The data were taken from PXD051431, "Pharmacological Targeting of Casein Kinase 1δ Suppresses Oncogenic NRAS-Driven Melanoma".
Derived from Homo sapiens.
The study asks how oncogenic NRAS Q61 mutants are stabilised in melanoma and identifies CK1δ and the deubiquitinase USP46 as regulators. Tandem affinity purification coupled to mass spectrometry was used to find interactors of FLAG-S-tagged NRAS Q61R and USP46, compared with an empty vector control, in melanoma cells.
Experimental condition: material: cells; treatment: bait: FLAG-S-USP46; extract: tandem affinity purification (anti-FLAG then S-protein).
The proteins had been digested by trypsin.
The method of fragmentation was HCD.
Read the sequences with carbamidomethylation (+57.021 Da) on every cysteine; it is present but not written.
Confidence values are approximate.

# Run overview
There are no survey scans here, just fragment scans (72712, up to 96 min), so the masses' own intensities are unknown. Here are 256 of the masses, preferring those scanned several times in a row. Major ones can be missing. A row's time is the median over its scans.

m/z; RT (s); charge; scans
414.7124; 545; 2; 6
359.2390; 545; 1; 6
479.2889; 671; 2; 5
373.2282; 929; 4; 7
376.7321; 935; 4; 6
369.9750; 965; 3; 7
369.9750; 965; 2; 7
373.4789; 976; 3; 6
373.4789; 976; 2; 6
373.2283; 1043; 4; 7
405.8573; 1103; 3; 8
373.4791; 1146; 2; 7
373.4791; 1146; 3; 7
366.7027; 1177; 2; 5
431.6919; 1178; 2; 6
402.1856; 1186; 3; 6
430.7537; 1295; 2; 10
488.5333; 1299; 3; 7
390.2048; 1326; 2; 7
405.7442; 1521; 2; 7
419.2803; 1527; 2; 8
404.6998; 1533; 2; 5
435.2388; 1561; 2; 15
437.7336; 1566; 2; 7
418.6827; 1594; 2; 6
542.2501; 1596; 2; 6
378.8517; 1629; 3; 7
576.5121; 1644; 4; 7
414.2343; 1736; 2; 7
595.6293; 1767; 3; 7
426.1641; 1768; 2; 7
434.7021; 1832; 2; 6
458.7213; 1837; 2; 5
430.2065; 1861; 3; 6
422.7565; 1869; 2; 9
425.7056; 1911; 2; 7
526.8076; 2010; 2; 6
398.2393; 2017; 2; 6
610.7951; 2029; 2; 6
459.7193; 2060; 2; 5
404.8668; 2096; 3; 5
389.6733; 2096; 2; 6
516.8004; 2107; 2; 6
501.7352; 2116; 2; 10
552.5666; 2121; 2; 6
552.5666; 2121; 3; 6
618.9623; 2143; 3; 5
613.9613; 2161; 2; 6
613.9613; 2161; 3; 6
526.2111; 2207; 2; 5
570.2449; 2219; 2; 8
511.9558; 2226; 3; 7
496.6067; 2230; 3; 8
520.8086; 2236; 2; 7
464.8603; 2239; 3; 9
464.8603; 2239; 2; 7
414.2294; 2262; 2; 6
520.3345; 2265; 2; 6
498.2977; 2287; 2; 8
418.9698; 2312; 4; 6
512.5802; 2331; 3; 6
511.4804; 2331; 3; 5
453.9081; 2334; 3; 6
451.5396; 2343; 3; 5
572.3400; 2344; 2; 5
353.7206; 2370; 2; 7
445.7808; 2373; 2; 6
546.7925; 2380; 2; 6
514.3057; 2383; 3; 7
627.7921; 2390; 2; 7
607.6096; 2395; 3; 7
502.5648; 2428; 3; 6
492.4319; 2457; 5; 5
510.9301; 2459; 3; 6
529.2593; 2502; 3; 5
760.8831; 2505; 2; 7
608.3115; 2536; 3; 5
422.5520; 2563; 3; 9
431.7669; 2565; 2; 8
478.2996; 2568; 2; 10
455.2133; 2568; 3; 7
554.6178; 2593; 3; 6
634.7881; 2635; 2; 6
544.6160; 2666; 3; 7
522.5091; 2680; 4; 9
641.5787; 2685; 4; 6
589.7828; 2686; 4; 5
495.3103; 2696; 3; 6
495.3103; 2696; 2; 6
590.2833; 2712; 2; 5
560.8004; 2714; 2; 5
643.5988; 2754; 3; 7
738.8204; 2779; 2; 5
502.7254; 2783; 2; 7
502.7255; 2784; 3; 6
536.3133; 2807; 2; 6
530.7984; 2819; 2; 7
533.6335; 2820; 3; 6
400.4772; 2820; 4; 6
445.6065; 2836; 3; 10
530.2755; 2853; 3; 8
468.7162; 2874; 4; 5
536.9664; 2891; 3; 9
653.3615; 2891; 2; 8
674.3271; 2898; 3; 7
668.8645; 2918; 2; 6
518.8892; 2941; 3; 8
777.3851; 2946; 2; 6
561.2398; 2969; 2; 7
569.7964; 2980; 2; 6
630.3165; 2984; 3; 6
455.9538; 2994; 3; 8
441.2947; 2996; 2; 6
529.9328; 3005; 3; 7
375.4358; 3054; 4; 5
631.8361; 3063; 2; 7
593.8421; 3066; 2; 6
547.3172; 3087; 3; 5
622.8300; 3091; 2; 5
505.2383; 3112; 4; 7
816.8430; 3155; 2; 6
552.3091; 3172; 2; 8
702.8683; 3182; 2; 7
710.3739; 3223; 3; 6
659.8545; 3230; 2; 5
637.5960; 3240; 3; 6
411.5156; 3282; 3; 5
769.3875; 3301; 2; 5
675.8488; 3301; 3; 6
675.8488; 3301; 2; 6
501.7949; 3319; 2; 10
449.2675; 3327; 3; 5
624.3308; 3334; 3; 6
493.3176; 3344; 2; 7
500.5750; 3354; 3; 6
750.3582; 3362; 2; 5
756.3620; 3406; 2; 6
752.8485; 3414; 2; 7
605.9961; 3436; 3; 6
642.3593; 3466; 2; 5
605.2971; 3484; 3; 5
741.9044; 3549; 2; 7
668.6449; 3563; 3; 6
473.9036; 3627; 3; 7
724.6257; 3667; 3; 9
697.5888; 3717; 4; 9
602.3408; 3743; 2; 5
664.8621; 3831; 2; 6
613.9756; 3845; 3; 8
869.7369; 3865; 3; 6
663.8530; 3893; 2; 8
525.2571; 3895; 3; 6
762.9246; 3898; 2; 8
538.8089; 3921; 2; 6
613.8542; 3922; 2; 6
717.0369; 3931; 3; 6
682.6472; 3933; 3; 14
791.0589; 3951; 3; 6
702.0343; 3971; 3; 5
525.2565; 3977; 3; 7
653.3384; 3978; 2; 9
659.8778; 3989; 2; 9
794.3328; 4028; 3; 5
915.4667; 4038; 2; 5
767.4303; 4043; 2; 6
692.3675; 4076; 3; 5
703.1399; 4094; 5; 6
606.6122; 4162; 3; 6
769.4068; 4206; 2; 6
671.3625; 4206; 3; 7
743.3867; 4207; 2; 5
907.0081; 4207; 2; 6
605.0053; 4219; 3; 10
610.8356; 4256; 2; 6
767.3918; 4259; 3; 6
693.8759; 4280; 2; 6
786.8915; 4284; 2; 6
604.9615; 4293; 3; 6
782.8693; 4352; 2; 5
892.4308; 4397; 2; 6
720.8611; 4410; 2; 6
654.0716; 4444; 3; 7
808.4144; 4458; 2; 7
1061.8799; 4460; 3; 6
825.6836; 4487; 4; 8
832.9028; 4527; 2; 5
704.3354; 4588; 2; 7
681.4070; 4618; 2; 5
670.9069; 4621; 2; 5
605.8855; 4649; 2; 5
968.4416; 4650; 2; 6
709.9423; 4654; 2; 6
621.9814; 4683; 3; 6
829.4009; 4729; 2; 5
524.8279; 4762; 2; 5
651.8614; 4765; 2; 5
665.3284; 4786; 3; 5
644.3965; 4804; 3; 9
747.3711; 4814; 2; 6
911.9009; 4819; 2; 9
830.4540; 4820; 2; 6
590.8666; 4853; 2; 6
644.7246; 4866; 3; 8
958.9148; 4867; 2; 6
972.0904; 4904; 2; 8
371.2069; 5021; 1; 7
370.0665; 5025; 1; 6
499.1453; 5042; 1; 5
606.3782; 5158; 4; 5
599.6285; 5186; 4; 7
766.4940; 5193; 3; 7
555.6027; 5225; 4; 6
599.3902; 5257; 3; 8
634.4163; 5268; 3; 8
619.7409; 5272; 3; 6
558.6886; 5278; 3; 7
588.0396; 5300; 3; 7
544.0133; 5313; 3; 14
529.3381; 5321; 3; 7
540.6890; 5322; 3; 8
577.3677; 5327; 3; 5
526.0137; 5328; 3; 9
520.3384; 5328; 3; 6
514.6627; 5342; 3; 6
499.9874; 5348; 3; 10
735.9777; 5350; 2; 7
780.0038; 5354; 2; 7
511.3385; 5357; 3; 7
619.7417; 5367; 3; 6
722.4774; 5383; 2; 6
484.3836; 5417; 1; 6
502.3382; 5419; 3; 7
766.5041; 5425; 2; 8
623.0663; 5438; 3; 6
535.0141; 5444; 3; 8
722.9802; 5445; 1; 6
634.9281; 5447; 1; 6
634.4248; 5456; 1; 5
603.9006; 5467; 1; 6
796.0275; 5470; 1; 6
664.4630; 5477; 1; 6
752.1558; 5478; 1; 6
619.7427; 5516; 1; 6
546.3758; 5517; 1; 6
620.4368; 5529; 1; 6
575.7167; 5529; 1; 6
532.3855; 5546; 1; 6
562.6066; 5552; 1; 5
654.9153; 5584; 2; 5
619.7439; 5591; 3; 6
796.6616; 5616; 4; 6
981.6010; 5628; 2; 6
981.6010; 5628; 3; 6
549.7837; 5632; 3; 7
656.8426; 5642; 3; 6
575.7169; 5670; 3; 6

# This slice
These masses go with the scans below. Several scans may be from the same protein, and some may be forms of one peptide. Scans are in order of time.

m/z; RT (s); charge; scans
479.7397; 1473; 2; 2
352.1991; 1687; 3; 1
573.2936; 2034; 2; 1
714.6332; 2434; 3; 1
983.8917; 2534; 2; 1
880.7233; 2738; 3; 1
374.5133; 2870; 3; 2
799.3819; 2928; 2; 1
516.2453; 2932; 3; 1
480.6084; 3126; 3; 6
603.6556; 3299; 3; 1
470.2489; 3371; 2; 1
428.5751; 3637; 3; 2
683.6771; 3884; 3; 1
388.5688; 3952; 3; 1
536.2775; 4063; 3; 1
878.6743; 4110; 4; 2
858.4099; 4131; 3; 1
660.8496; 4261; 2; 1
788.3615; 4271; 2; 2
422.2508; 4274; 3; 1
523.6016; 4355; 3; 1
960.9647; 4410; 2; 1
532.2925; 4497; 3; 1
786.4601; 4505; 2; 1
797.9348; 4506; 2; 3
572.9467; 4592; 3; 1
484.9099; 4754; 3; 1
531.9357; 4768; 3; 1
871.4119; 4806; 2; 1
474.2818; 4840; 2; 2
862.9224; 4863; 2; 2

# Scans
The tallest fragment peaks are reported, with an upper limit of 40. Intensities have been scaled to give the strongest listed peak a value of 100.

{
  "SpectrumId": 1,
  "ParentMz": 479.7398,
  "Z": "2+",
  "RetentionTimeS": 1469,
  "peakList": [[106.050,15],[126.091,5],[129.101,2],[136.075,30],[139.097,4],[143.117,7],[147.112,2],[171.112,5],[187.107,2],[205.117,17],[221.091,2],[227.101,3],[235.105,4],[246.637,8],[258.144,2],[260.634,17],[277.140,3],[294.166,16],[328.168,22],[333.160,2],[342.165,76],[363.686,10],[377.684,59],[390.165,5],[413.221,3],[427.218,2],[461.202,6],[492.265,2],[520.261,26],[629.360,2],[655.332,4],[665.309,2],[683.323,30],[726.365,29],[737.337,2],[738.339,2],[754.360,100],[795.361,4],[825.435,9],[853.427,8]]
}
Peptide matches:
* RHPEYAVS, 0.98
Protein: Albumin (ALB, P02769, Bos taurus), a common contaminant
Explained peaks: 754.360 b6, 342.165 b5++, 377.684 b6++, 683.323 b5, 136.075 imm. Y, 726.365 a6, 520.261 b4, 205.117 y2, 260.634 b4++, 294.166 b2, 106.050 y1, 825.435 a7, 853.427 b7, 143.117 internal AV-CO, 461.202 internal PEYA, 390.165 internal PEY, 171.112 internal AV, 235.105 internal YA, 655.332 a5, 277.140 b2-NH3, 227.101 internal PE, 187.107 y2-H2O, 427.218 b7++, 737.337 b6-NH3, 665.309 y6, 492.265 a4, 258.144 y3-H2O, 333.160 b5-H2O++

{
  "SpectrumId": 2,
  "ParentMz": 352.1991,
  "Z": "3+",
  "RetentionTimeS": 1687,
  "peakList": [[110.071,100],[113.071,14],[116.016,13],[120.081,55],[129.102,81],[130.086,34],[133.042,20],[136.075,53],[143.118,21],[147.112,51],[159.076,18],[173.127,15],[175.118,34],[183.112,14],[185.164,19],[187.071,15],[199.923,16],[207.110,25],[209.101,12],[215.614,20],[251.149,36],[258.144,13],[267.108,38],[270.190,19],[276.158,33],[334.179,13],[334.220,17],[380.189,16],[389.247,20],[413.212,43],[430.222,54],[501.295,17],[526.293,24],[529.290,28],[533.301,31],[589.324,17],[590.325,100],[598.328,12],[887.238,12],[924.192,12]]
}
Peptide matches:
* RLCVLHEK, 0.99
Protein: Albumin (ALB, P02769, Bos taurus), a common contaminant
Explained peaks: 110.071 imm. H, 129.102 y1-H2O, 430.222 b3, 147.112 y1, 413.212 y3, 130.086 y1-NH3, 276.158 y2, 529.290 b4, 207.110 y3++, 526.293 y4, 215.614 b3++, 133.042 imm. C(cam), 270.190 b2, 501.295 a4, 380.189 internal LHE, 258.144 y2-H2O

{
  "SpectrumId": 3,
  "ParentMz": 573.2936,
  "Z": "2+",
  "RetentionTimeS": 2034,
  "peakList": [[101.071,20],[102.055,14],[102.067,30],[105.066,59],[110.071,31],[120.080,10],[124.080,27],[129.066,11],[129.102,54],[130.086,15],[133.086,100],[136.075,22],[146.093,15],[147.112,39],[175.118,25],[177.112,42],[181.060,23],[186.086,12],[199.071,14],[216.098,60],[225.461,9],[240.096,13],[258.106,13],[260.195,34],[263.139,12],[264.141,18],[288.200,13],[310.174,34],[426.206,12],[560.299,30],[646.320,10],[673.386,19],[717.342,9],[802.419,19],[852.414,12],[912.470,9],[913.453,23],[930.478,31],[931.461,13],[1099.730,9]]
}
Peptide matches:
* SQQEINADIK, 0.99
Protein: Cancer/testis antigen family 45 member A2 (CT45A2, Q5DJT8) (or a close relative)
Explained peaks: 216.098 b2, 129.102 y1-H2O, 147.112 y1, 260.195 y2, 930.478 y8, 560.299 y5, 913.453 y8-NH3, 101.071 imm. Q, 673.386 y6, 802.419 y7, 130.086 y1-NH3, 102.055 imm. E, 199.071 b2-NH3, 912.470 y8-H2O

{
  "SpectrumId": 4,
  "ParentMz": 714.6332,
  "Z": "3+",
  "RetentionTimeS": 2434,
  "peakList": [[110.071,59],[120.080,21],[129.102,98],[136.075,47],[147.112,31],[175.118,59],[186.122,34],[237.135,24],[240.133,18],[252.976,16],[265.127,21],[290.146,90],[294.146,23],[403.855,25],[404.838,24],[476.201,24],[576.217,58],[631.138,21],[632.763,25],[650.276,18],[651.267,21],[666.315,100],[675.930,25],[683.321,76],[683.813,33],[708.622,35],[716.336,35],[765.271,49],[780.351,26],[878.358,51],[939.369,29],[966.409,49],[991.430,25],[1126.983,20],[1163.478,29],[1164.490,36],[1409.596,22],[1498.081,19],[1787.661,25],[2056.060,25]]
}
Peptide matches:
* [Formyl]-VHKECCHGDLLECADDR, 0.85
Protein: Albumin (ALB, P02769, Bos taurus), a common contaminant
Explained peaks: 290.146 y2, 175.118 y1, 110.071 imm. H, 576.217 b9++, 878.358 y7, 765.271 y6, 1164.490 y10 isotope, 708.622 p-H2O+++, 939.369 y15++, 1163.478 y10, 991.430 y8, 632.763 b10++, 237.135 a2, 476.201 y4, 265.127 b2

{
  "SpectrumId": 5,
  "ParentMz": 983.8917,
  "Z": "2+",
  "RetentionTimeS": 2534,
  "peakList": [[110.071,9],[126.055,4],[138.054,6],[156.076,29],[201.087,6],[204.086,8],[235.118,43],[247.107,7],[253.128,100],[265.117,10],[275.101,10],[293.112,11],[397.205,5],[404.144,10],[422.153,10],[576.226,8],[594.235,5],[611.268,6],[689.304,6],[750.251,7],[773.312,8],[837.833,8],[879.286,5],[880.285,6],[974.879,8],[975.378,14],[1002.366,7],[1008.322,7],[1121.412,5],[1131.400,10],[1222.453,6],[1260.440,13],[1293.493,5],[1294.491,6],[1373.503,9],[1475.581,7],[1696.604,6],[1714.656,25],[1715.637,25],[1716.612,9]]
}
Peptide matches:
* EYEATLEECCAKDDPH, 0.99
Protein: Albumin (ALB, P02769, Bos taurus), a common contaminant
Explained peaks: 253.128 y2, 235.118 y2-H2O, 156.076 y1, 1714.656 b14, 975.378 p-NH3++, 1260.440 y10, 293.112 b2, 422.153 b3, 275.101 b2-H2O, 404.144 b3-H2O, 265.117 a2, 1131.400 y9, 110.071 imm. H, 974.879 p-H2O++, 576.226 b5-H2O, 837.833 y14++, 773.312 y13++, 1002.366 y8, 689.304 b6-H2O, 1696.604 b14-H2O, 611.268 y5, 201.087 internal EA, 594.235 b5

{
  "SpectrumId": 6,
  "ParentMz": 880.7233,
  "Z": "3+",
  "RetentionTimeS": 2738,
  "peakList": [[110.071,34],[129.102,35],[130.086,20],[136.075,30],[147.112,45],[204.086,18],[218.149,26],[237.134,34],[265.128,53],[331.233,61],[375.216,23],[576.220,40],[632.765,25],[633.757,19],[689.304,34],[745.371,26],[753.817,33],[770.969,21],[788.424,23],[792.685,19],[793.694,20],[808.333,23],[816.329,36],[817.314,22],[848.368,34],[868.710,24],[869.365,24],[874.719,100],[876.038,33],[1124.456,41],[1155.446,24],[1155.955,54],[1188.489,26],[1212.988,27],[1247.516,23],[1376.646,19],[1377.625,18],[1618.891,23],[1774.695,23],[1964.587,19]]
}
Against scan 4, this peptide measures about 498.27 Da heavier. Recurring here: that scan's b2, b9++ and b10++. Shifted by that mass: scan 4's y2 to 788.424 (y7 here), y7 to 1376.646 (y12 here).
Peptide matches:
* [Formyl]-VHKECCHGDLLECADDRADLAK, 0.80
Protein: Albumin (ALB, P02769, Bos taurus), a common contaminant, if the peptide is right
Explained peaks: 874.719 p-H2O+++, 331.233 y3, 265.128 b2, 147.112 y1, 1124.456 y19++, 576.220 b9++, 129.102 y1-H2O, 110.071 imm. H, 237.134 a2, 689.304 b11++, 753.817 b12++, 218.149 y2, 745.371 y13++, 632.765 b10++, 869.365 b14++, 375.216 b3-H2O, 1247.516 b21++, 788.424 y7, 130.086 y1-NH3, 792.685 y20+++, 1376.646 y12

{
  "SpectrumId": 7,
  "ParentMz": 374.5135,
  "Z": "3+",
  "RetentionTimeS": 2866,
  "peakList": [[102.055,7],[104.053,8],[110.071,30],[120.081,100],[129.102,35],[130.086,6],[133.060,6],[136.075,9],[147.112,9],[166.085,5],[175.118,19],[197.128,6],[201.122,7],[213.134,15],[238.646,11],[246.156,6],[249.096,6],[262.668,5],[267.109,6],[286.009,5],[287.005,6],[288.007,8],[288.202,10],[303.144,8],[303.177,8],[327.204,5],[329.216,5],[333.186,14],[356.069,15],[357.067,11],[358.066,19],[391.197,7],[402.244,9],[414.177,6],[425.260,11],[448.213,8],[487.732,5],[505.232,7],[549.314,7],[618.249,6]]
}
Peptide matches:
* FKDLGEEHF, 0.80
Protein: Albumin (ALB, P02769, Bos taurus), a common contaminant, if the peptide is right
Explained peaks: 120.081 imm. F, 110.071 imm. H, 303.144 y2, 102.055 imm. E, 391.197 b3, 414.177 y3-H2O, 618.249 y5, 166.085 y1, 487.732 y8++

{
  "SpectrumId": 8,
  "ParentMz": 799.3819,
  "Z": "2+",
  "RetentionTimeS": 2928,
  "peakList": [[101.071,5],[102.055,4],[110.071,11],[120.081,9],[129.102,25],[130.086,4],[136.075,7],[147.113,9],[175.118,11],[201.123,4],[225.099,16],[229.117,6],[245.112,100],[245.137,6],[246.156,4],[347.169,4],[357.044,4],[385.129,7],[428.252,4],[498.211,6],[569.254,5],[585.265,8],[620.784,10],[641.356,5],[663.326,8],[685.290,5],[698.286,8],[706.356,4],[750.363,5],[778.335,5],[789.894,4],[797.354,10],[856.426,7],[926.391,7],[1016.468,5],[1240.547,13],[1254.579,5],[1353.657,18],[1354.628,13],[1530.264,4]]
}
Peptide matches:
* SHCIAEVEKDAIPE, 0.99
Protein: Albumin (ALB, P02769, Bos taurus), a common contaminant
Explained peaks: 245.112 y2, 1353.657 b12, 225.099 b2, 1240.547 b11, 110.071 imm. H, 797.354 b7, 620.784 b11++, 698.286 b6, 585.265 b10++, 926.391 b8, 385.129 b3, 498.211 b4, 229.117 internal EV, 569.254 b5, 201.123 internal EV-CO, 102.055 imm. E, 428.252 internal KDAI

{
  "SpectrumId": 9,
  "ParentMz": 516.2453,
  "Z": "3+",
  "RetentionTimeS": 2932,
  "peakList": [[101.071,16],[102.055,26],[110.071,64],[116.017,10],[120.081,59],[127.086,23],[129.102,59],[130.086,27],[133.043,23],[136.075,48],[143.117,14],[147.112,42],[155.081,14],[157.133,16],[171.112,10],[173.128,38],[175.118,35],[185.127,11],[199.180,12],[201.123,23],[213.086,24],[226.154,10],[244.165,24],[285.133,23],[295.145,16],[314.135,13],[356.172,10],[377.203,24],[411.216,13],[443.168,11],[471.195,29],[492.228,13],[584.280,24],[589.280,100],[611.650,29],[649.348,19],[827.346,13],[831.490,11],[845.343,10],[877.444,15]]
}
Peptide matches:
* FHADICTLPDTEK, 0.99
Protein: Albumin (ALB, P02769, Bos taurus), a common contaminant
Explained peaks: 589.280 y5, 110.071 imm. H, 129.102 y1-H2O, 120.081 imm. F, 147.112 y1, 471.195 b4, 130.086 y1-NH3, 102.055 imm. E, 377.203 y3, 213.086 internal PD, 584.280 b5, 133.043 imm. C(cam), 285.133 b2, 295.145 y5++, 492.228 y4, 827.346 b7-H2O, 314.135 internal PDT, 356.172 b3

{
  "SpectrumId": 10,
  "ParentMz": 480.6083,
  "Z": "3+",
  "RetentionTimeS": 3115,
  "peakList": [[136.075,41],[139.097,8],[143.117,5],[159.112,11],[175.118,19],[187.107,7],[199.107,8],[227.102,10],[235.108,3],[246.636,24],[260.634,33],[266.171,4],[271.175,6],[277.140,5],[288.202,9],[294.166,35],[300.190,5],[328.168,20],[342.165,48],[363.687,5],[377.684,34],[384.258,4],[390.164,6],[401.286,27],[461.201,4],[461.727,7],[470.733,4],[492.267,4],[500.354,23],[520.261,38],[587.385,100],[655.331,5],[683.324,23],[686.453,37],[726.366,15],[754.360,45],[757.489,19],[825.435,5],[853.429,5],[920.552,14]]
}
Against scan 1, the neutral mass is about 481.34 Da heavier. Shared peaks include that scan's b2, b4, b4++, b5, b5++, b6, b6++ and b7. Moved by the same mass: scan 1's y1 to 587.385 (y5 here), y2 to 686.453 (y6 here).
Peptide matches:
* RHPEYAVSVLLR, 0.99
Protein: Albumin (ALB, P02769, Bos taurus), a common contaminant
Explained peaks: 587.385 y5, 342.165 b5++, 754.360 b6, 136.075 imm. Y, 520.261 b4, 686.453 y6, 294.166 b2, 377.684 b6++, 260.634 b4++, 401.286 y3, 683.324 b5, 500.354 y4, 757.489 y7, 175.118 y1, 726.366 a6, 920.552 y8, 227.102 internal PE, 288.202 y2, 199.107 internal PE-CO, 187.107 b3-H2O++, 461.727 b8-H2O++, 271.175 y2-NH3, 390.164 internal PEY, 655.331 a5, 300.190 internal SVL, 825.435 a7, 277.140 b2-NH3, 853.429 b7, 384.258 y3-NH3, 492.267 a4, 470.733 b8++, 266.171 a2, 461.201 internal PEYA, 235.108 internal YA

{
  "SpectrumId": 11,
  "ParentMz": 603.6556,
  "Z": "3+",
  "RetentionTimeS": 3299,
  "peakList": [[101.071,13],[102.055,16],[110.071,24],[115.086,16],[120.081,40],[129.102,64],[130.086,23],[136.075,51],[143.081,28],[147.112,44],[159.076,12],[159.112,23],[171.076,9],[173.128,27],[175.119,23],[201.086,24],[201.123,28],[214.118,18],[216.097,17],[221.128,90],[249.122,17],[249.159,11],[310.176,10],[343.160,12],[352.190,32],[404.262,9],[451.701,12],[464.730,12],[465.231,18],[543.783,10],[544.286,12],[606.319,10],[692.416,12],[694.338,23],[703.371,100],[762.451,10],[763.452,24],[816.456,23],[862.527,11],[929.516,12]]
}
Peptide matches:
* TDKTEKVAVDPETVFK via the M+2 peak, 0.30
Protein: Cancer/testis antigen family 45 member A2 (CT45A2, Q5DJT8) (or a close relative), if the peptide is right
Explained peaks: 703.371 b6, 129.102 y1-H2O, 147.112 y1, 120.081 imm. F, 352.190 b6++, 130.086 y1-NH3, 102.055 imm. E, 544.286 b10++, 606.319 y5-NH3

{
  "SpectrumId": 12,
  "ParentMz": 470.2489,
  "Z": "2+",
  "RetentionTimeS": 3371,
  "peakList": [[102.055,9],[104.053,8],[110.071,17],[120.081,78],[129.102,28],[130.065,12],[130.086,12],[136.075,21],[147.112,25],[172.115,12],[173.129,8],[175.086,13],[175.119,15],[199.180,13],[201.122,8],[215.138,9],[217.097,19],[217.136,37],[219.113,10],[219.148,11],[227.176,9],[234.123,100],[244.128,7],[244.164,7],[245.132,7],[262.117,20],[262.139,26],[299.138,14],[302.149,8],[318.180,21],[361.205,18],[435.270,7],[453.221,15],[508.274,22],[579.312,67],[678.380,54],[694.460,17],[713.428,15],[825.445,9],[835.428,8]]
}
Peptide matches:
* NFVAFVDK, 0.99
Protein: Albumin (ALB, P02769, Bos taurus), a common contaminant
Explained peaks: 234.123 a2, 120.081 imm. F, 579.312 y5, 678.380 y6, 129.102 y1-H2O, 262.139 y2, 147.112 y1, 508.274 y4, 318.180 internal FVA, 262.117 b2, 361.205 y3, 130.086 y1-NH3, 219.113 internal AF, 825.445 y7, 244.128 y2-H2O

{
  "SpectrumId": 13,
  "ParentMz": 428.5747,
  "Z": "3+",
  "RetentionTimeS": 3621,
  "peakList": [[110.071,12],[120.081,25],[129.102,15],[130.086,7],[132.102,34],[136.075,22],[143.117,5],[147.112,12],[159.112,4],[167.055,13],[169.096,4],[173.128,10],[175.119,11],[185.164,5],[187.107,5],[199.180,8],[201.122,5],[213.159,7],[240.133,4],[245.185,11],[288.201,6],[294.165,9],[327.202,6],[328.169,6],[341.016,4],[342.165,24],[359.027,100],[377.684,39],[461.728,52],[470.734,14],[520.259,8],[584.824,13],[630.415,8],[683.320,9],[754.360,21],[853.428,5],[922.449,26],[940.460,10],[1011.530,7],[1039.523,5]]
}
Relative to scan 10, this peptide measures about 156.10 Da lighter. Shared peaks include that scan's b2, b4, b5, b5++, b6, b6++, b7 and b8++. Moved by the same mass: that scan's y2 to 132.102 (y1 here), y3 to 245.185 (y2 here).
Peptide matches:
* RHPEYAVSVLL, 0.99
Protein: Albumin (ALB, P02769, Bos taurus), a common contaminant
Explained peaks: 461.728 b8-H2O++, 377.684 b6++, 132.102 y1, 922.449 b8-H2O, 342.165 b5++, 136.075 imm. Y, 754.360 b6, 470.734 b8++, 110.071 imm. H, 245.185 y2, 940.460 b8, 683.320 b5, 294.165 b2, 520.259 b4, 213.159 internal VL, 1011.530 a9, 853.428 b7, 187.107 b3-H2O++, 185.164 internal VL-CO, 1039.523 b9

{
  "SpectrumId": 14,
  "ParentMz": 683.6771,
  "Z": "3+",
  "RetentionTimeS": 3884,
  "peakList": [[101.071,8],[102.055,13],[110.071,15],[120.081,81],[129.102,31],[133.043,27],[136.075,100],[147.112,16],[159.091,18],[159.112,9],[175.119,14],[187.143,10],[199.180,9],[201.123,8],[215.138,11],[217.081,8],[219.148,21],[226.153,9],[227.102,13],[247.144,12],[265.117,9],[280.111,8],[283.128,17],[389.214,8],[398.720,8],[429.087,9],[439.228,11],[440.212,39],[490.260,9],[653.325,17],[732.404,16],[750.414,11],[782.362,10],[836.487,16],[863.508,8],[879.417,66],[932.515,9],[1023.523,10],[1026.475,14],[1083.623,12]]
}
Peptide matches:
* ITHSPLTICFPEYTGANK, 0.99
Protein: Guanine nucleotide-binding protein G(i) subunit alpha-2 (GNAI2, P04899)
Explained peaks: 136.075 imm. Y, 120.081 imm. F, 879.417 y8, 440.212 y8++, 129.102 y1-H2O, 133.043 imm. C(cam), 653.325 y6, 732.404 b7-H2O, 147.112 y1, 110.071 imm. H, 1026.475 y9, 102.055 imm. E, 227.102 internal PE, 750.414 b7, 439.228 b4, 215.138 b2, 1023.523 b9, 782.362 y7, 187.143 a2, 265.117 internal YT, 490.260 y5, 389.214 y4, 863.508 b8

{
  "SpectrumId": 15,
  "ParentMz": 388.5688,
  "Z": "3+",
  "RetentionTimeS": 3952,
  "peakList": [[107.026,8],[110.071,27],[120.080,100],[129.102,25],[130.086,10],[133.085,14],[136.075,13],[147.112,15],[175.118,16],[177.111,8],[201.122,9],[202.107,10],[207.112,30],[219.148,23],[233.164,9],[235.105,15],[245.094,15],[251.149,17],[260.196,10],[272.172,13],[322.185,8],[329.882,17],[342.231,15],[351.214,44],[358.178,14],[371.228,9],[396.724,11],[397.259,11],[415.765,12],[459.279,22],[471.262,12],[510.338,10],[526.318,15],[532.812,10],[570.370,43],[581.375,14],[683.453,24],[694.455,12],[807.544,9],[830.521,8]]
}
Peptide matches:
* VFSFLGLKPR, 0.99
Protein: SH3 domain-binding glutamic acid-rich-like protein 2 (SH3BGRL2, Q9UJC5)
Explained peaks: 120.080 imm. F, 570.370 y5, 207.112 internal FS-CO, 683.453 y6, 219.148 a2, 459.279 y8++, 175.118 y1, 342.231 y6++, 235.105 internal FS, 272.172 y2, 415.765 y7++, 532.812 y9++, 830.521 y7

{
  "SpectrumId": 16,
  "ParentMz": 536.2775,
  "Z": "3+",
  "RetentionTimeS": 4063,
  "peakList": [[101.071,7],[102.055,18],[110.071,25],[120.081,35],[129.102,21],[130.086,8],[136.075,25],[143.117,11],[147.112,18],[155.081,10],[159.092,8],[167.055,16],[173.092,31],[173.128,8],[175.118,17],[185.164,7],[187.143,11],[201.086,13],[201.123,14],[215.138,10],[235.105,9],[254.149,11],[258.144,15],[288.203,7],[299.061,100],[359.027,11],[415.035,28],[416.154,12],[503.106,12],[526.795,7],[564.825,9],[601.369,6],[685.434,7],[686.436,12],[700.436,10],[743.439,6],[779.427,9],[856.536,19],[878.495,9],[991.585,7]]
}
Peptide matches:
* AEDYHLVYDIIQK, 0.99
Protein: Sodium-dependent neutral amino acid transporter B(0)AT2 (SLC6A15, Q9H2J7)
Explained peaks: 173.092 a2, 136.075 imm. Y, 110.071 imm. H, 129.102 y1-H2O, 102.055 imm. E, 147.112 y1, 258.144 y2-NH3, 201.086 b2, 416.154 internal DYH, 564.825 y9++, 779.427 y6, 878.495 y7, 130.086 y1-NH3, 101.071 imm. Q, 991.585 y8

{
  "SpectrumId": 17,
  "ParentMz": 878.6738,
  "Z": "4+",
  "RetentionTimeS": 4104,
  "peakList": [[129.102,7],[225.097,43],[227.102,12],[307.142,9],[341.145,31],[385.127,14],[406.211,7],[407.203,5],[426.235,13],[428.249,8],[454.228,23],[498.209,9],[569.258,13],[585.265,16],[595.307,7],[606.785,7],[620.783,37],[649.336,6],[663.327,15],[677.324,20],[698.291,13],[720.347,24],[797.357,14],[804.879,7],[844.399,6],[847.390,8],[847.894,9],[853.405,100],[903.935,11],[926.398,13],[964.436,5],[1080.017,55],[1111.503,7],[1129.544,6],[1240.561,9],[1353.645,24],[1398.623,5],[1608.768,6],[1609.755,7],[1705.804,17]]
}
Compared with scan 8, this peptide measures about 1913.92 Da heavier. Recurring here: that scan's b4, b6, b7, b8, b10++, b11, b11++ and b12.
Peptide matches:
* SHCIAEVEKDAIPENLPPLTADFAEDKDVCK, 0.99
Protein: Albumin (ALB, P02769, Bos taurus), a common contaminant
Explained peaks: 853.405 y15++, 1080.017 y19++, 225.097 b2, 620.783 b11++, 341.145 internal PEN, 720.347 y19+++, 1353.645 b12, 454.228 internal IPEN, 677.324 b12++, 1705.804 y15, 585.265 b10++, 797.357 b7, 385.127 b3, 698.291 b6, 926.398 b8, 227.102 internal PE, 903.935 b16++, 307.142 y2, 847.894 b15++ isotope, 498.209 b4, 1240.561 b11, 428.249 internal KDAI, 847.390 b15++, 595.307 internal PPLTAD, 1111.503 y9, 406.211 y3, 129.102 y1-H2O, 804.879 y14++, 649.336 y5, 844.399 y15-H2O++, 1398.623 y12, 964.436 y8

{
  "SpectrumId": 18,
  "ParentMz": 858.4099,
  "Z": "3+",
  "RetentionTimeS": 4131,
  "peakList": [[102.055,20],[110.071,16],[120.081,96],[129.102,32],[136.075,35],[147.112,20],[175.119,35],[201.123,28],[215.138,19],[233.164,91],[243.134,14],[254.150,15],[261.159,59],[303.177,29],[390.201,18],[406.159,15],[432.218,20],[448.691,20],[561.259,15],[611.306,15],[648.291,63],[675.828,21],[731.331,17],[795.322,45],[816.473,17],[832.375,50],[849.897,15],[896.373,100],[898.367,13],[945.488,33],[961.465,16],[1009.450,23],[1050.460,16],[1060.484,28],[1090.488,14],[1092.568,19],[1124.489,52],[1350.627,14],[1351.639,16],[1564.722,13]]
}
Peptide matches:
* FLEANKIEFEEVDITM[Oxidation]SEEQR, 0.99
Protein: SH3 domain-binding glutamic acid-rich-like protein 2 (SH3BGRL2, Q9UJC5)
Explained peaks: 896.373 y7, 120.081 imm. F, 233.164 a2, 648.291 y5, 261.159 b2, 1124.489 y9, 832.375 y7-CH4SO, 795.322 y6, 175.119 y1, 303.177 y2, 1060.484 y9-CH4SO, 1009.450 y8, 675.828 b11++, 102.055 imm. E, 432.218 y3, 448.691 y7++, 1092.568 b9, 215.138 internal IT, 390.201 b3, 731.331 y6-CH4SO, 561.259 y4, 406.159 internal EFE, 611.306 b10++, 243.134 internal LE

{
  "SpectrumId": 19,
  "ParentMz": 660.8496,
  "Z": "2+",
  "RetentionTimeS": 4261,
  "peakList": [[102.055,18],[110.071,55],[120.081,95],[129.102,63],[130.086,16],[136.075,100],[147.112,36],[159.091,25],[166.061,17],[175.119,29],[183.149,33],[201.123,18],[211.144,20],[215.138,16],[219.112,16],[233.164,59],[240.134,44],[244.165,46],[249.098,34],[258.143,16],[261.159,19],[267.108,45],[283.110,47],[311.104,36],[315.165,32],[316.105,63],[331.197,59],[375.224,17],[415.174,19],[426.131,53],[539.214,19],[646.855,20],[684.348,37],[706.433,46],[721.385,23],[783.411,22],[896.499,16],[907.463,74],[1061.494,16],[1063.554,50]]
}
Peptide matches:
* GSIGVWNYISPK, 0.99
Protein: Sodium-dependent neutral amino acid transporter B(0)AT2 (SLC6A15, Q9H2J7)
Explained peaks: 136.075 imm. Y, 907.463 y7, 129.102 y1-H2O, 331.197 y3, 1063.554 y9, 244.165 y2, 240.134 b3-H2O, 147.112 y1, 315.165 b4, 159.091 imm. W, 721.385 y6, 130.086 y1-NH3, 258.143 b3

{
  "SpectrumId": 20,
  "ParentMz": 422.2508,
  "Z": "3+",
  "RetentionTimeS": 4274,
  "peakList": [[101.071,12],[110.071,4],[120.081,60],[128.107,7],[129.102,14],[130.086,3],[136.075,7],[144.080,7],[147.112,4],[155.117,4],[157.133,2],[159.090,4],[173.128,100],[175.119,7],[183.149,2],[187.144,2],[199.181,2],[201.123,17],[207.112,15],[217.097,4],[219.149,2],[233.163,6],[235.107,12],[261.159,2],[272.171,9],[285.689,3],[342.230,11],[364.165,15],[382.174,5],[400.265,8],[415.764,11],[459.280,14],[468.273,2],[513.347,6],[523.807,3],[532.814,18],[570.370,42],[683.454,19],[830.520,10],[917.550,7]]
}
Relative to scan 15, the neutral mass is about 101.05 Da heavier. Shared peaks include scan 15's y2, y5, y6, y6++, y7, y7++, y8++ and y9++.
Peptide matches:
* TVFSFLGLKPR, 0.99
Protein: SH3 domain-binding glutamic acid-rich-like protein 2 (SH3BGRL2, Q9UJC5)
Explained peaks: 173.128 a2, 120.081 imm. F, 570.370 y5, 683.454 y6, 532.814 y9++, 201.123 b2, 207.112 internal FS-CO, 364.165 internal FSF-H2O, 459.280 y8++, 235.107 internal FS, 415.764 y7++, 342.230 y6++, 830.520 y7, 272.171 y2, 400.265 y3, 175.119 y1, 917.550 y8, 513.347 y4, 233.163 internal FL-CO, 382.174 internal FSF, 217.097 internal FS-H2O, 285.689 y5++, 523.807 y9-H2O++, 261.159 internal FL

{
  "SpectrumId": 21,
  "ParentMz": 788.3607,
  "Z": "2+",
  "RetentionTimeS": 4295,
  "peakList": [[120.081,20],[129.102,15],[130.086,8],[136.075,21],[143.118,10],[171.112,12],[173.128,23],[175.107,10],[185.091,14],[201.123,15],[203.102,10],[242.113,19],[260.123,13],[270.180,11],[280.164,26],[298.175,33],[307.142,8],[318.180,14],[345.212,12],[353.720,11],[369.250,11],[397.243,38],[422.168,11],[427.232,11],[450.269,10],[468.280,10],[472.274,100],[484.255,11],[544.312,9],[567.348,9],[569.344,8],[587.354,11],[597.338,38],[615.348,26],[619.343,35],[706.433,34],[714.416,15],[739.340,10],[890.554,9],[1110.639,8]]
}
Peptide matches:
* TVM[Oxidation]ENFVAFVDKC, 0.50
Protein: Albumin (ALB, P02769, Bos taurus), a common contaminant, if the peptide is right
Explained peaks: 173.128 a2, 120.081 imm. F, 201.123 b2, 422.168 y3, 739.340 y6, 307.142 y2

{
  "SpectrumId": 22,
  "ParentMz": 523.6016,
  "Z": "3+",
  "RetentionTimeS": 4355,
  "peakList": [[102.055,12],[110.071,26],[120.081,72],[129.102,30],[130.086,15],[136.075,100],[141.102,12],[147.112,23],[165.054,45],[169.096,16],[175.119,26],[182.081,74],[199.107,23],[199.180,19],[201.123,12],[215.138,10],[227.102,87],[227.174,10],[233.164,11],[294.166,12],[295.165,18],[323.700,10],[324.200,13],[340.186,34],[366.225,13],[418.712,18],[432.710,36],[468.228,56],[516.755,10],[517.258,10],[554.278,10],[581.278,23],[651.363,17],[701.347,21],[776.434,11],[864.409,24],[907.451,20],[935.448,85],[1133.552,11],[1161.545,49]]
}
Peptide matches:
* RHPYFYAPELLY, 0.99
Protein: Albumin (ALB, P02769, Bos taurus), a common contaminant
Explained peaks: 136.075 imm. Y, 227.102 internal PE, 935.448 b7, 182.081 y1, 120.081 imm. F, 468.228 b7++, 1161.545 b9, 432.710 b6++, 340.186 internal PEL, 110.071 imm. H, 864.409 b6, 199.107 internal PE-CO, 581.278 b9++, 701.347 b5, 907.451 a7, 199.180 internal LL-CO, 295.165 y2, 169.096 internal AP, 141.102 internal AP-CO, 294.166 b2, 102.055 imm. E, 1133.552 a9, 517.258 b8++ isotope, 227.174 internal LL, 516.755 b8++, 554.278 b4

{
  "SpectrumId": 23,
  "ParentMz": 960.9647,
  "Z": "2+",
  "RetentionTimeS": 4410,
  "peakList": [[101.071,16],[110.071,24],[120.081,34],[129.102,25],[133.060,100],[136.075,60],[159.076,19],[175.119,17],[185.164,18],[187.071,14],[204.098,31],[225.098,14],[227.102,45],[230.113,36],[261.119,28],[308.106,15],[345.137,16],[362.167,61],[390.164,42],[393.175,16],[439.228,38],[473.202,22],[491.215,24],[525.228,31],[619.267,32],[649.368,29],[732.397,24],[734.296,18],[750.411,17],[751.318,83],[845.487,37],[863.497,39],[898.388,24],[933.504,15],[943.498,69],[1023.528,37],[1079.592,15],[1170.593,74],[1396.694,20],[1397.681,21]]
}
Relative to scan 14, this peptide measures about 128.09 Da lighter. The peaks in common include that scan's b4, b7, b8 and b9. Moved by the same mass: that scan's y4 to 261.119 (y3 here), y5 to 362.167 (y4 here), y6 to 525.228 (y5 here), y8 to 751.318 (y7 here), y9 to 898.388 (y8 here).
Peptide matches:
* ITHSPLTICFPEYTGAN, 0.99
Protein: Guanine nucleotide-binding protein G(i) subunit alpha-2 (GNAI2, P04899)
Explained peaks: 133.060 y1, 751.318 y7, 1170.593 b10, 362.167 y4, 136.075 imm. Y, 227.102 internal PE, 390.164 internal PEY, 863.497 b8, 439.228 b4, 845.487 b8-H2O, 1023.528 b9, 230.113 internal TGA, 120.081 imm. F, 619.267 internal PEYTGA, 525.228 y5, 204.098 y2, 649.368 b6, 261.119 y3, 110.071 imm. H, 491.215 internal PEYT, 898.388 y8, 732.397 b7-H2O, 1396.694 b12, 159.076 internal TG, 734.296 y7-NH3, 750.411 b7, 393.175 internal YTGA, 345.137 y4-NH3, 308.106 internal CF, 187.071 y2-NH3, 225.098 internal HS

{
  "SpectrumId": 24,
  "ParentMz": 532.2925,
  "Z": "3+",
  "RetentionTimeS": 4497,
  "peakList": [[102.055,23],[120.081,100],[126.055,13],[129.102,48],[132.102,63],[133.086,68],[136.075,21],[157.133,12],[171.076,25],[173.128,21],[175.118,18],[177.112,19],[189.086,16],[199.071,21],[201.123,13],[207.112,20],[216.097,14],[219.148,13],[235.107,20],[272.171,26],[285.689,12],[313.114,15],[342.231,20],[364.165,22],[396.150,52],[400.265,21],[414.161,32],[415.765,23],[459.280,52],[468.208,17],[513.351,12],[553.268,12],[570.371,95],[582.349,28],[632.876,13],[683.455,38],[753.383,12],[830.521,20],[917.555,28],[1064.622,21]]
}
Against scan 20, this peptide measures about 330.13 Da heavier. The peaks in common include that scan's y5, y5++, y6, y6++, y7, y7++, y8 and y8++.
Peptide matches:
* ESNTVFSFLGLKPR, 0.99
Protein: SH3 domain-binding glutamic acid-rich-like protein 2 (SH3BGRL2, Q9UJC5)
Explained peaks: 120.081 imm. F, 570.371 y5, 459.280 y8++, 683.455 y6, 414.161 b4-H2O, 582.349 y10++, 917.555 y8, 272.171 y2, 102.055 a1, 415.765 y7++, 199.071 b2-H2O, 1064.622 y9, 400.265 y3, 173.128 internal TV-CO, 207.112 internal FS-CO, 342.231 y6++, 235.107 internal FS, 830.521 y7, 175.118 y1, 189.086 a2, 313.114 b3-H2O, 216.097 internal NT, 201.123 internal TV, 632.876 y11++, 513.351 y4, 285.689 y5++

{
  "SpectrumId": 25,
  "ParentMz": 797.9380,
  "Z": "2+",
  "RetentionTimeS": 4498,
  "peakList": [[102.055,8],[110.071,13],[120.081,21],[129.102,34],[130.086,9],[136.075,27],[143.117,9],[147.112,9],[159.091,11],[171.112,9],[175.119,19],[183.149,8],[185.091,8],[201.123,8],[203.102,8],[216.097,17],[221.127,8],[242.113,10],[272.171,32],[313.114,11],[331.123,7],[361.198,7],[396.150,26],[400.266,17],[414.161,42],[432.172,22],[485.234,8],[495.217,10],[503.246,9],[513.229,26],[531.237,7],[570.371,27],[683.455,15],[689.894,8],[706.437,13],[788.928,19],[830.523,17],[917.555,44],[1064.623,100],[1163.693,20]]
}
Same neutral mass as scan 24, at another charge and at about the same time. The peaks in common include that scan's y1, y2, y3, y5, y6, y7, y8 and y9.
Peptide matches:
* ESNTVFSFLGLKPR, 0.99
Protein: SH3 domain-binding glutamic acid-rich-like protein 2 (SH3BGRL2, Q9UJC5)
Explained peaks: 1064.623 y9, 917.555 y8, 414.161 b4-H2O, 272.171 y2, 570.371 y5, 513.229 b5-H2O, 432.172 b4, 120.081 imm. F, 1163.693 y10, 175.119 y1, 788.928 p-H2O++, 216.097 internal NT, 830.523 y7, 400.266 y3, 683.455 y6, 313.114 b3-H2O, 143.117 internal LG-CO, 171.112 internal LG, 503.246 a5, 102.055 a1, 689.894 y12++, 201.123 internal TV, 531.237 b5, 331.123 b3

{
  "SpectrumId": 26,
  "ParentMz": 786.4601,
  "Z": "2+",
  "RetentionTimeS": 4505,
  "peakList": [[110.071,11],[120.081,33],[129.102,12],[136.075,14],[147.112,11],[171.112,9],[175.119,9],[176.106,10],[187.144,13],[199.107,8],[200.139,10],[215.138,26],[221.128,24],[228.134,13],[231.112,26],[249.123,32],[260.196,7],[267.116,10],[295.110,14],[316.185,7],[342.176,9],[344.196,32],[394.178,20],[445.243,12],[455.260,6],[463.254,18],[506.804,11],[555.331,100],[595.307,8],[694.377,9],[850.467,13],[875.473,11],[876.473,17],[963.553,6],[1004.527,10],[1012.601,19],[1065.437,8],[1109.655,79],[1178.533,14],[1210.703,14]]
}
Peptide matches:
* FTITPPTAQ[Deamidated]VVGVLK, 0.80
Protein: F-actin-capping protein subunit alpha-1 (CAPZA1, P52907), if the peptide is right
Explained peaks: 555.331 y11++, 1109.655 y11, 120.081 imm. F, 249.123 b2, 344.196 b3-H2O, 215.138 internal TI, 231.112 b2-H2O, 221.128 a2, 1012.601 y10, 463.254 b4, 1210.703 y12, 187.144 internal TI-CO, 445.243 b4-H2O, 129.102 y1-H2O, 506.804 y10++, 147.112 y1, 171.112 internal TP-CO, 595.307 internal PPTAQ[Deamidated]V, 199.107 internal TP, 260.196 y2, 316.185 internal TIT

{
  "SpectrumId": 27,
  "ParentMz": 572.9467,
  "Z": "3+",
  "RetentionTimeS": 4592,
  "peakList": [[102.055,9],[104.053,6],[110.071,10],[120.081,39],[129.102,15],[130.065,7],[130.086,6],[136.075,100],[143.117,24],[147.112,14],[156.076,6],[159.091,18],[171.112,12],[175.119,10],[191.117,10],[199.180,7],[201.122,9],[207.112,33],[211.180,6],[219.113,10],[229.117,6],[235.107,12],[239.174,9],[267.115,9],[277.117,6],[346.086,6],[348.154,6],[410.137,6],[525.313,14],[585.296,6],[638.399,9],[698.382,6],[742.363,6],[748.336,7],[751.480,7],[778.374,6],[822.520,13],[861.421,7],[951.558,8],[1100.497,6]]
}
Peptide matches:
* YADDDWEALIHQLK, 0.99
Protein: Leucyl-cystinyl aminopeptidase (LNPEP, Q9UIQ6)
Explained peaks: 136.075 imm. Y, 207.112 a2, 159.091 imm. W, 129.102 y1-H2O, 525.313 y4, 147.112 y1, 822.520 y7, 235.107 b2, 110.071 imm. H, 638.399 y5, 102.055 imm. E, 951.558 y8, 751.480 y6, 130.086 y1-NH3, 346.086 internal DDD

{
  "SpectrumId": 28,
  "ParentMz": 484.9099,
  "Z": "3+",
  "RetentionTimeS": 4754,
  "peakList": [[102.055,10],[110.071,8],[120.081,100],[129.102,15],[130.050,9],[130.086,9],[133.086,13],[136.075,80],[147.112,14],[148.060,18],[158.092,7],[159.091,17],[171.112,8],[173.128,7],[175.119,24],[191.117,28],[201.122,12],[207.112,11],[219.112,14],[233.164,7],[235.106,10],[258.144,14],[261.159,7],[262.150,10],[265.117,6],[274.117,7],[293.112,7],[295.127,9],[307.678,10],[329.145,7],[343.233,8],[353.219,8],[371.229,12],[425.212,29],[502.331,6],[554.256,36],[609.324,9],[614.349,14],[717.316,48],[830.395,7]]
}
Peptide matches:
* AFLGSFLYEYSR, 0.99
Protein: Albumin (ALB, P02769, Bos taurus), a common contaminant
Explained peaks: 120.081 imm. F, 136.075 imm. Y, 717.316 y5, 554.256 y4, 425.212 y3, 191.117 a2, 175.119 y1, 219.112 b2, 258.144 internal LGS, 207.112 internal SF-CO, 102.055 imm. E, 262.150 y2, 235.106 internal SF, 171.112 internal LG, 293.112 internal YE, 158.092 y1-NH3, 233.164 internal FL-CO, 830.395 y6, 261.159 internal FL, 265.117 internal YE-CO

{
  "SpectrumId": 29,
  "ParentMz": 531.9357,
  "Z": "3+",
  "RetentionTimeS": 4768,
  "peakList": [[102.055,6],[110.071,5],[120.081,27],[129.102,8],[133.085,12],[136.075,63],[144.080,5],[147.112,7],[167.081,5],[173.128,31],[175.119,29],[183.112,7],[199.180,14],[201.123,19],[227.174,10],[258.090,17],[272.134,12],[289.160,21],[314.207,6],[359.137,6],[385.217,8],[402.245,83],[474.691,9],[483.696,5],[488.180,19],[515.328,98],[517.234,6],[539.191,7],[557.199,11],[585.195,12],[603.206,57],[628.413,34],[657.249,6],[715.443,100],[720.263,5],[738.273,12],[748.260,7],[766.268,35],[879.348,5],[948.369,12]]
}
Peptide matches:
* PCTEDYLSLILNR, 0.99
Protein: Albumin (ALB, P02769, Bos taurus), a common contaminant
Explained peaks: 715.443 y6, 515.328 y4, 402.245 y3, 136.075 imm. Y, 603.206 b5, 766.268 b6, 628.413 y5, 173.128 internal LS-CO, 175.119 y1, 289.160 y2, 488.180 b4, 201.123 internal LS, 258.090 b2, 199.180 internal LI-CO, 948.369 b8-H2O, 585.195 b5-H2O, 272.134 y2-NH3, 738.273 a6, 227.174 internal LI, 385.217 y3-NH3, 748.260 b6-H2O, 183.112 internal LS-H2O, 359.137 b3, 314.207 internal LSL, 102.055 imm. E, 879.348 b7

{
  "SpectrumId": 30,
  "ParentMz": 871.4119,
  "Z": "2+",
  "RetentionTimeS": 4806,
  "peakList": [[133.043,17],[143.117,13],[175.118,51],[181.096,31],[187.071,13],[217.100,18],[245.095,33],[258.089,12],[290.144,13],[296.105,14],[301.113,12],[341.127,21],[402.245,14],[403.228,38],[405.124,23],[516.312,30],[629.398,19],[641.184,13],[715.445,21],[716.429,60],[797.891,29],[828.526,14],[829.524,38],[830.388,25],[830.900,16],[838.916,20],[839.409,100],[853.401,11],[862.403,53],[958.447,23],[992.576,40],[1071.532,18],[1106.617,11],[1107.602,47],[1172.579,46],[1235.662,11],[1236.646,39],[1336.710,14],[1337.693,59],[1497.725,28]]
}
Peptide matches:
* M[Oxidation]PCTEDYLSLILN[Deamidated]R, 0.99
Protein: Albumin (ALB, P02769, Bos taurus), a common contaminant
Explained peaks: 839.409 p-CH4SO++, 716.429 y6, 1337.693 y11, 862.403 p-H2O++, 175.118 y1, 1107.602 y9, 992.576 y8, 1236.646 y10, 403.228 y3, 245.095 b2, 181.096 b2-CH4SO, 516.312 y4, 797.891 y13++, 1497.725 y12, 405.124 b3, 341.127 b3-CH4SO, 629.398 y5, 217.100 a2, 133.043 imm. C(cam), 290.144 y2, 258.089 internal PC

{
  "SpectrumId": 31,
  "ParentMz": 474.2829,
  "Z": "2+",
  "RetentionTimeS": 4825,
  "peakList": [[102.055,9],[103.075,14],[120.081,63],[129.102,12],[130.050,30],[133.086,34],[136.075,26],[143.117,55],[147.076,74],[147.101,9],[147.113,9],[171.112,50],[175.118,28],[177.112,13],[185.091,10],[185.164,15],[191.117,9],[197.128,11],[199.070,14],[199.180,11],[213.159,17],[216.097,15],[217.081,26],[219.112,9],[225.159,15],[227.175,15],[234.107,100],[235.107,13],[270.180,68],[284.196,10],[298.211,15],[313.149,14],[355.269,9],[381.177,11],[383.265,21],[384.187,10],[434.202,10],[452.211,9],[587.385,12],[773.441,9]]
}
Peptide matches:
* GLVLIAFSQ, 0.99
Protein: Albumin (ALB, P02769, Bos taurus), a common contaminant
Explained peaks: 234.107 y2, 147.076 y1, 270.180 b3, 120.081 imm. F, 143.117 a2, 171.112 b2, 130.050 y1-NH3, 217.081 y2-NH3, 383.265 b4, 213.159 internal LV, 185.164 internal LV-CO, 227.175 internal LI, 216.097 y2-H2O, 298.211 internal LIA, 235.107 internal FS, 381.177 y3, 199.180 internal LI-CO, 434.202 y4-H2O, 452.211 y4, 219.112 internal AF, 355.269 a4, 191.117 internal AF-CO

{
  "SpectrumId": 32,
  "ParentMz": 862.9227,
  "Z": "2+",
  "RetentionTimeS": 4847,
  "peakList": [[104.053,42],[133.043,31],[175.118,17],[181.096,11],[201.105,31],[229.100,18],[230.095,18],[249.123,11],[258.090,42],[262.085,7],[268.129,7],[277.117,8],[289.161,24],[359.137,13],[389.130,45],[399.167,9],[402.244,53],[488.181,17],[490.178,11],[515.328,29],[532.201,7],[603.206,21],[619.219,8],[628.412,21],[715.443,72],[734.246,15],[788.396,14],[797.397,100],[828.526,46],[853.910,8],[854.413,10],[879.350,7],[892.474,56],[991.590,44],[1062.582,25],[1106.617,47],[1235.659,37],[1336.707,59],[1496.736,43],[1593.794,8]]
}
Compared with scan 29, the neutral mass is about 131.05 Da heavier. Shared peaks include scan 29's y1, y2, y3, y4, y5 and y6. Shifted by that mass: scan 29's b2 to 389.130 (b3 here), b3 to 490.178 (b4 here), b4 to 619.219 (b5 here), b5 to 734.246 (b6 here).
Peptide matches:
* MPCTEDYLSLILNR, 0.99
Protein: Albumin (ALB, P02769, Bos taurus), a common contaminant
Explained peaks: 797.397 y13++, 715.443 y6, 1336.707 y11, 402.244 y3, 1106.617 y9, 828.526 y7, 389.130 b3, 991.590 y8, 1496.736 y12, 104.053 imm. M, 258.090 internal PC, 1235.659 y10, 201.105 a2, 133.043 imm. C(cam), 515.328 y4, 289.161 y2, 628.412 y5, 603.206 internal PCTED, 229.100 b2, 230.095 internal PC-CO, 175.118 y1, 488.181 internal PCTE, 734.246 b6, 788.396 y13-H2O++, 359.137 internal PCT, 490.178 b4, 854.413 p-H2O++ isotope, 619.219 b5, 1593.794 y13, 853.910 p-H2O++, 262.085 internal CT

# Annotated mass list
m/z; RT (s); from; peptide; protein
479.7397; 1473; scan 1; RHPEYAVS; ALB of Bos taurus, a contaminant
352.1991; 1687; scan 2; RLCVLHEK; ALB of Bos taurus, a contaminant
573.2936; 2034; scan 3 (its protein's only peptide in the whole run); SQQEINADIK; CT45A2 (or a close relative) (rests on one peptide)
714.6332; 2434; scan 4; [Formyl]-VHKECCHGDLLECADDR; ALB of Bos taurus, a contaminant
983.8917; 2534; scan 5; EYEATLEECCAKDDPH; ALB of Bos taurus, a contaminant
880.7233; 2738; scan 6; [Formyl]-VHKECCHGDLLECADDRADLAK (uncertain); ALB of Bos taurus, a contaminant, if the peptide is right
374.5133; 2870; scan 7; FKDLGEEHF (uncertain); ALB of Bos taurus, a contaminant, if the peptide is right
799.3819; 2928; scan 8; SHCIAEVEKDAIPE; ALB of Bos taurus, a contaminant
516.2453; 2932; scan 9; FHADICTLPDTEK; ALB of Bos taurus, a contaminant
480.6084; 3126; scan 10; RHPEYAVSVLLR; ALB of Bos taurus, a contaminant
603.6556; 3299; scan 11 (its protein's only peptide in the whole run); TDKTEKVAVDPETVFK via the M+2 peak (only a guess); CT45A2 (or a close relative), if the peptide is right (rests on one peptide)
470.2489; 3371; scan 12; NFVAFVDK; ALB of Bos taurus, a contaminant
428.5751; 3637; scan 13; RHPEYAVSVLL; ALB of Bos taurus, a contaminant
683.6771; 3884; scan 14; ITHSPLTICFPEYTGANK; GNAI2
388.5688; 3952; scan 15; VFSFLGLKPR; SH3BGRL2
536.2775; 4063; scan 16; AEDYHLVYDIIQK; SLC6A15
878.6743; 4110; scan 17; SHCIAEVEKDAIPENLPPLTADFAEDKDVCK; ALB of Bos taurus, a contaminant
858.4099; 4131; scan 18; FLEANKIEFEEVDITM[Oxidation]SEEQR; SH3BGRL2
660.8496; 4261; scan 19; GSIGVWNYISPK; SLC6A15
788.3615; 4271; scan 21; TVM[Oxidation]ENFVAFVDKC (uncertain); ALB of Bos taurus, a contaminant, if the peptide is right
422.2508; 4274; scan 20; TVFSFLGLKPR; SH3BGRL2
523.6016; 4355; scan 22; RHPYFYAPELLY; ALB of Bos taurus, a contaminant
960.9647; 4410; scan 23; ITHSPLTICFPEYTGAN; GNAI2
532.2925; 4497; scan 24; ESNTVFSFLGLKPR; SH3BGRL2
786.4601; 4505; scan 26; FTITPPTAQ[Deamidated]VVGVLK (uncertain); CAPZA1, if the peptide is right
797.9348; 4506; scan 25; ESNTVFSFLGLKPR; SH3BGRL2
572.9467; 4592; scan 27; YADDDWEALIHQLK; LNPEP
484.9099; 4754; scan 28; AFLGSFLYEYSR; ALB of Bos taurus, a contaminant
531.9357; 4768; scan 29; PCTEDYLSLILNR; ALB of Bos taurus, a contaminant
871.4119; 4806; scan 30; M[Oxidation]PCTEDYLSLILN[Deamidated]R; ALB of Bos taurus, a contaminant
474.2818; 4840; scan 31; GLVLIAFSQ; ALB of Bos taurus, a contaminant
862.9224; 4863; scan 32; MPCTEDYLSLILNR; ALB of Bos taurus, a contaminant

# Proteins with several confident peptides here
- Scans 1, 2, 4, 5, 8, 9, 10, 12, 13, 17, 22, 28, 29, 30, 31 and 32: 15 peptides of Albumin (ALB, P02769, Bos taurus), a common contaminant. These scans cover residues 45-53, 168-179, 264-280, 310-340, 348-371, 375-390, 469-489, 532-544 and 573-580 of its 607 residues. Scans 6, 7 and 21 may belong here too.
- Scans 14 and 23: 2 peptides of Guanine nucleotide-binding protein G(i) subunit alpha-2 (GNAI2, P04899). These scans cover residues 279-296 of its 355 residues.
- Scans 15, 18, 20, 24 and 25: 4 peptides of SH3 domain-binding glutamic acid-rich-like protein 2 (SH3BGRL2, Q9UJC5). These scans cover residues 26-46 and 87-100 of its 107 residues.
- Scans 16 and 19: 2 peptides of Sodium-dependent neutral amino acid transporter B(0)AT2 (SLC6A15, Q9H2J7). These scans cover residues 128-139 and 400-412 of its 730 residues.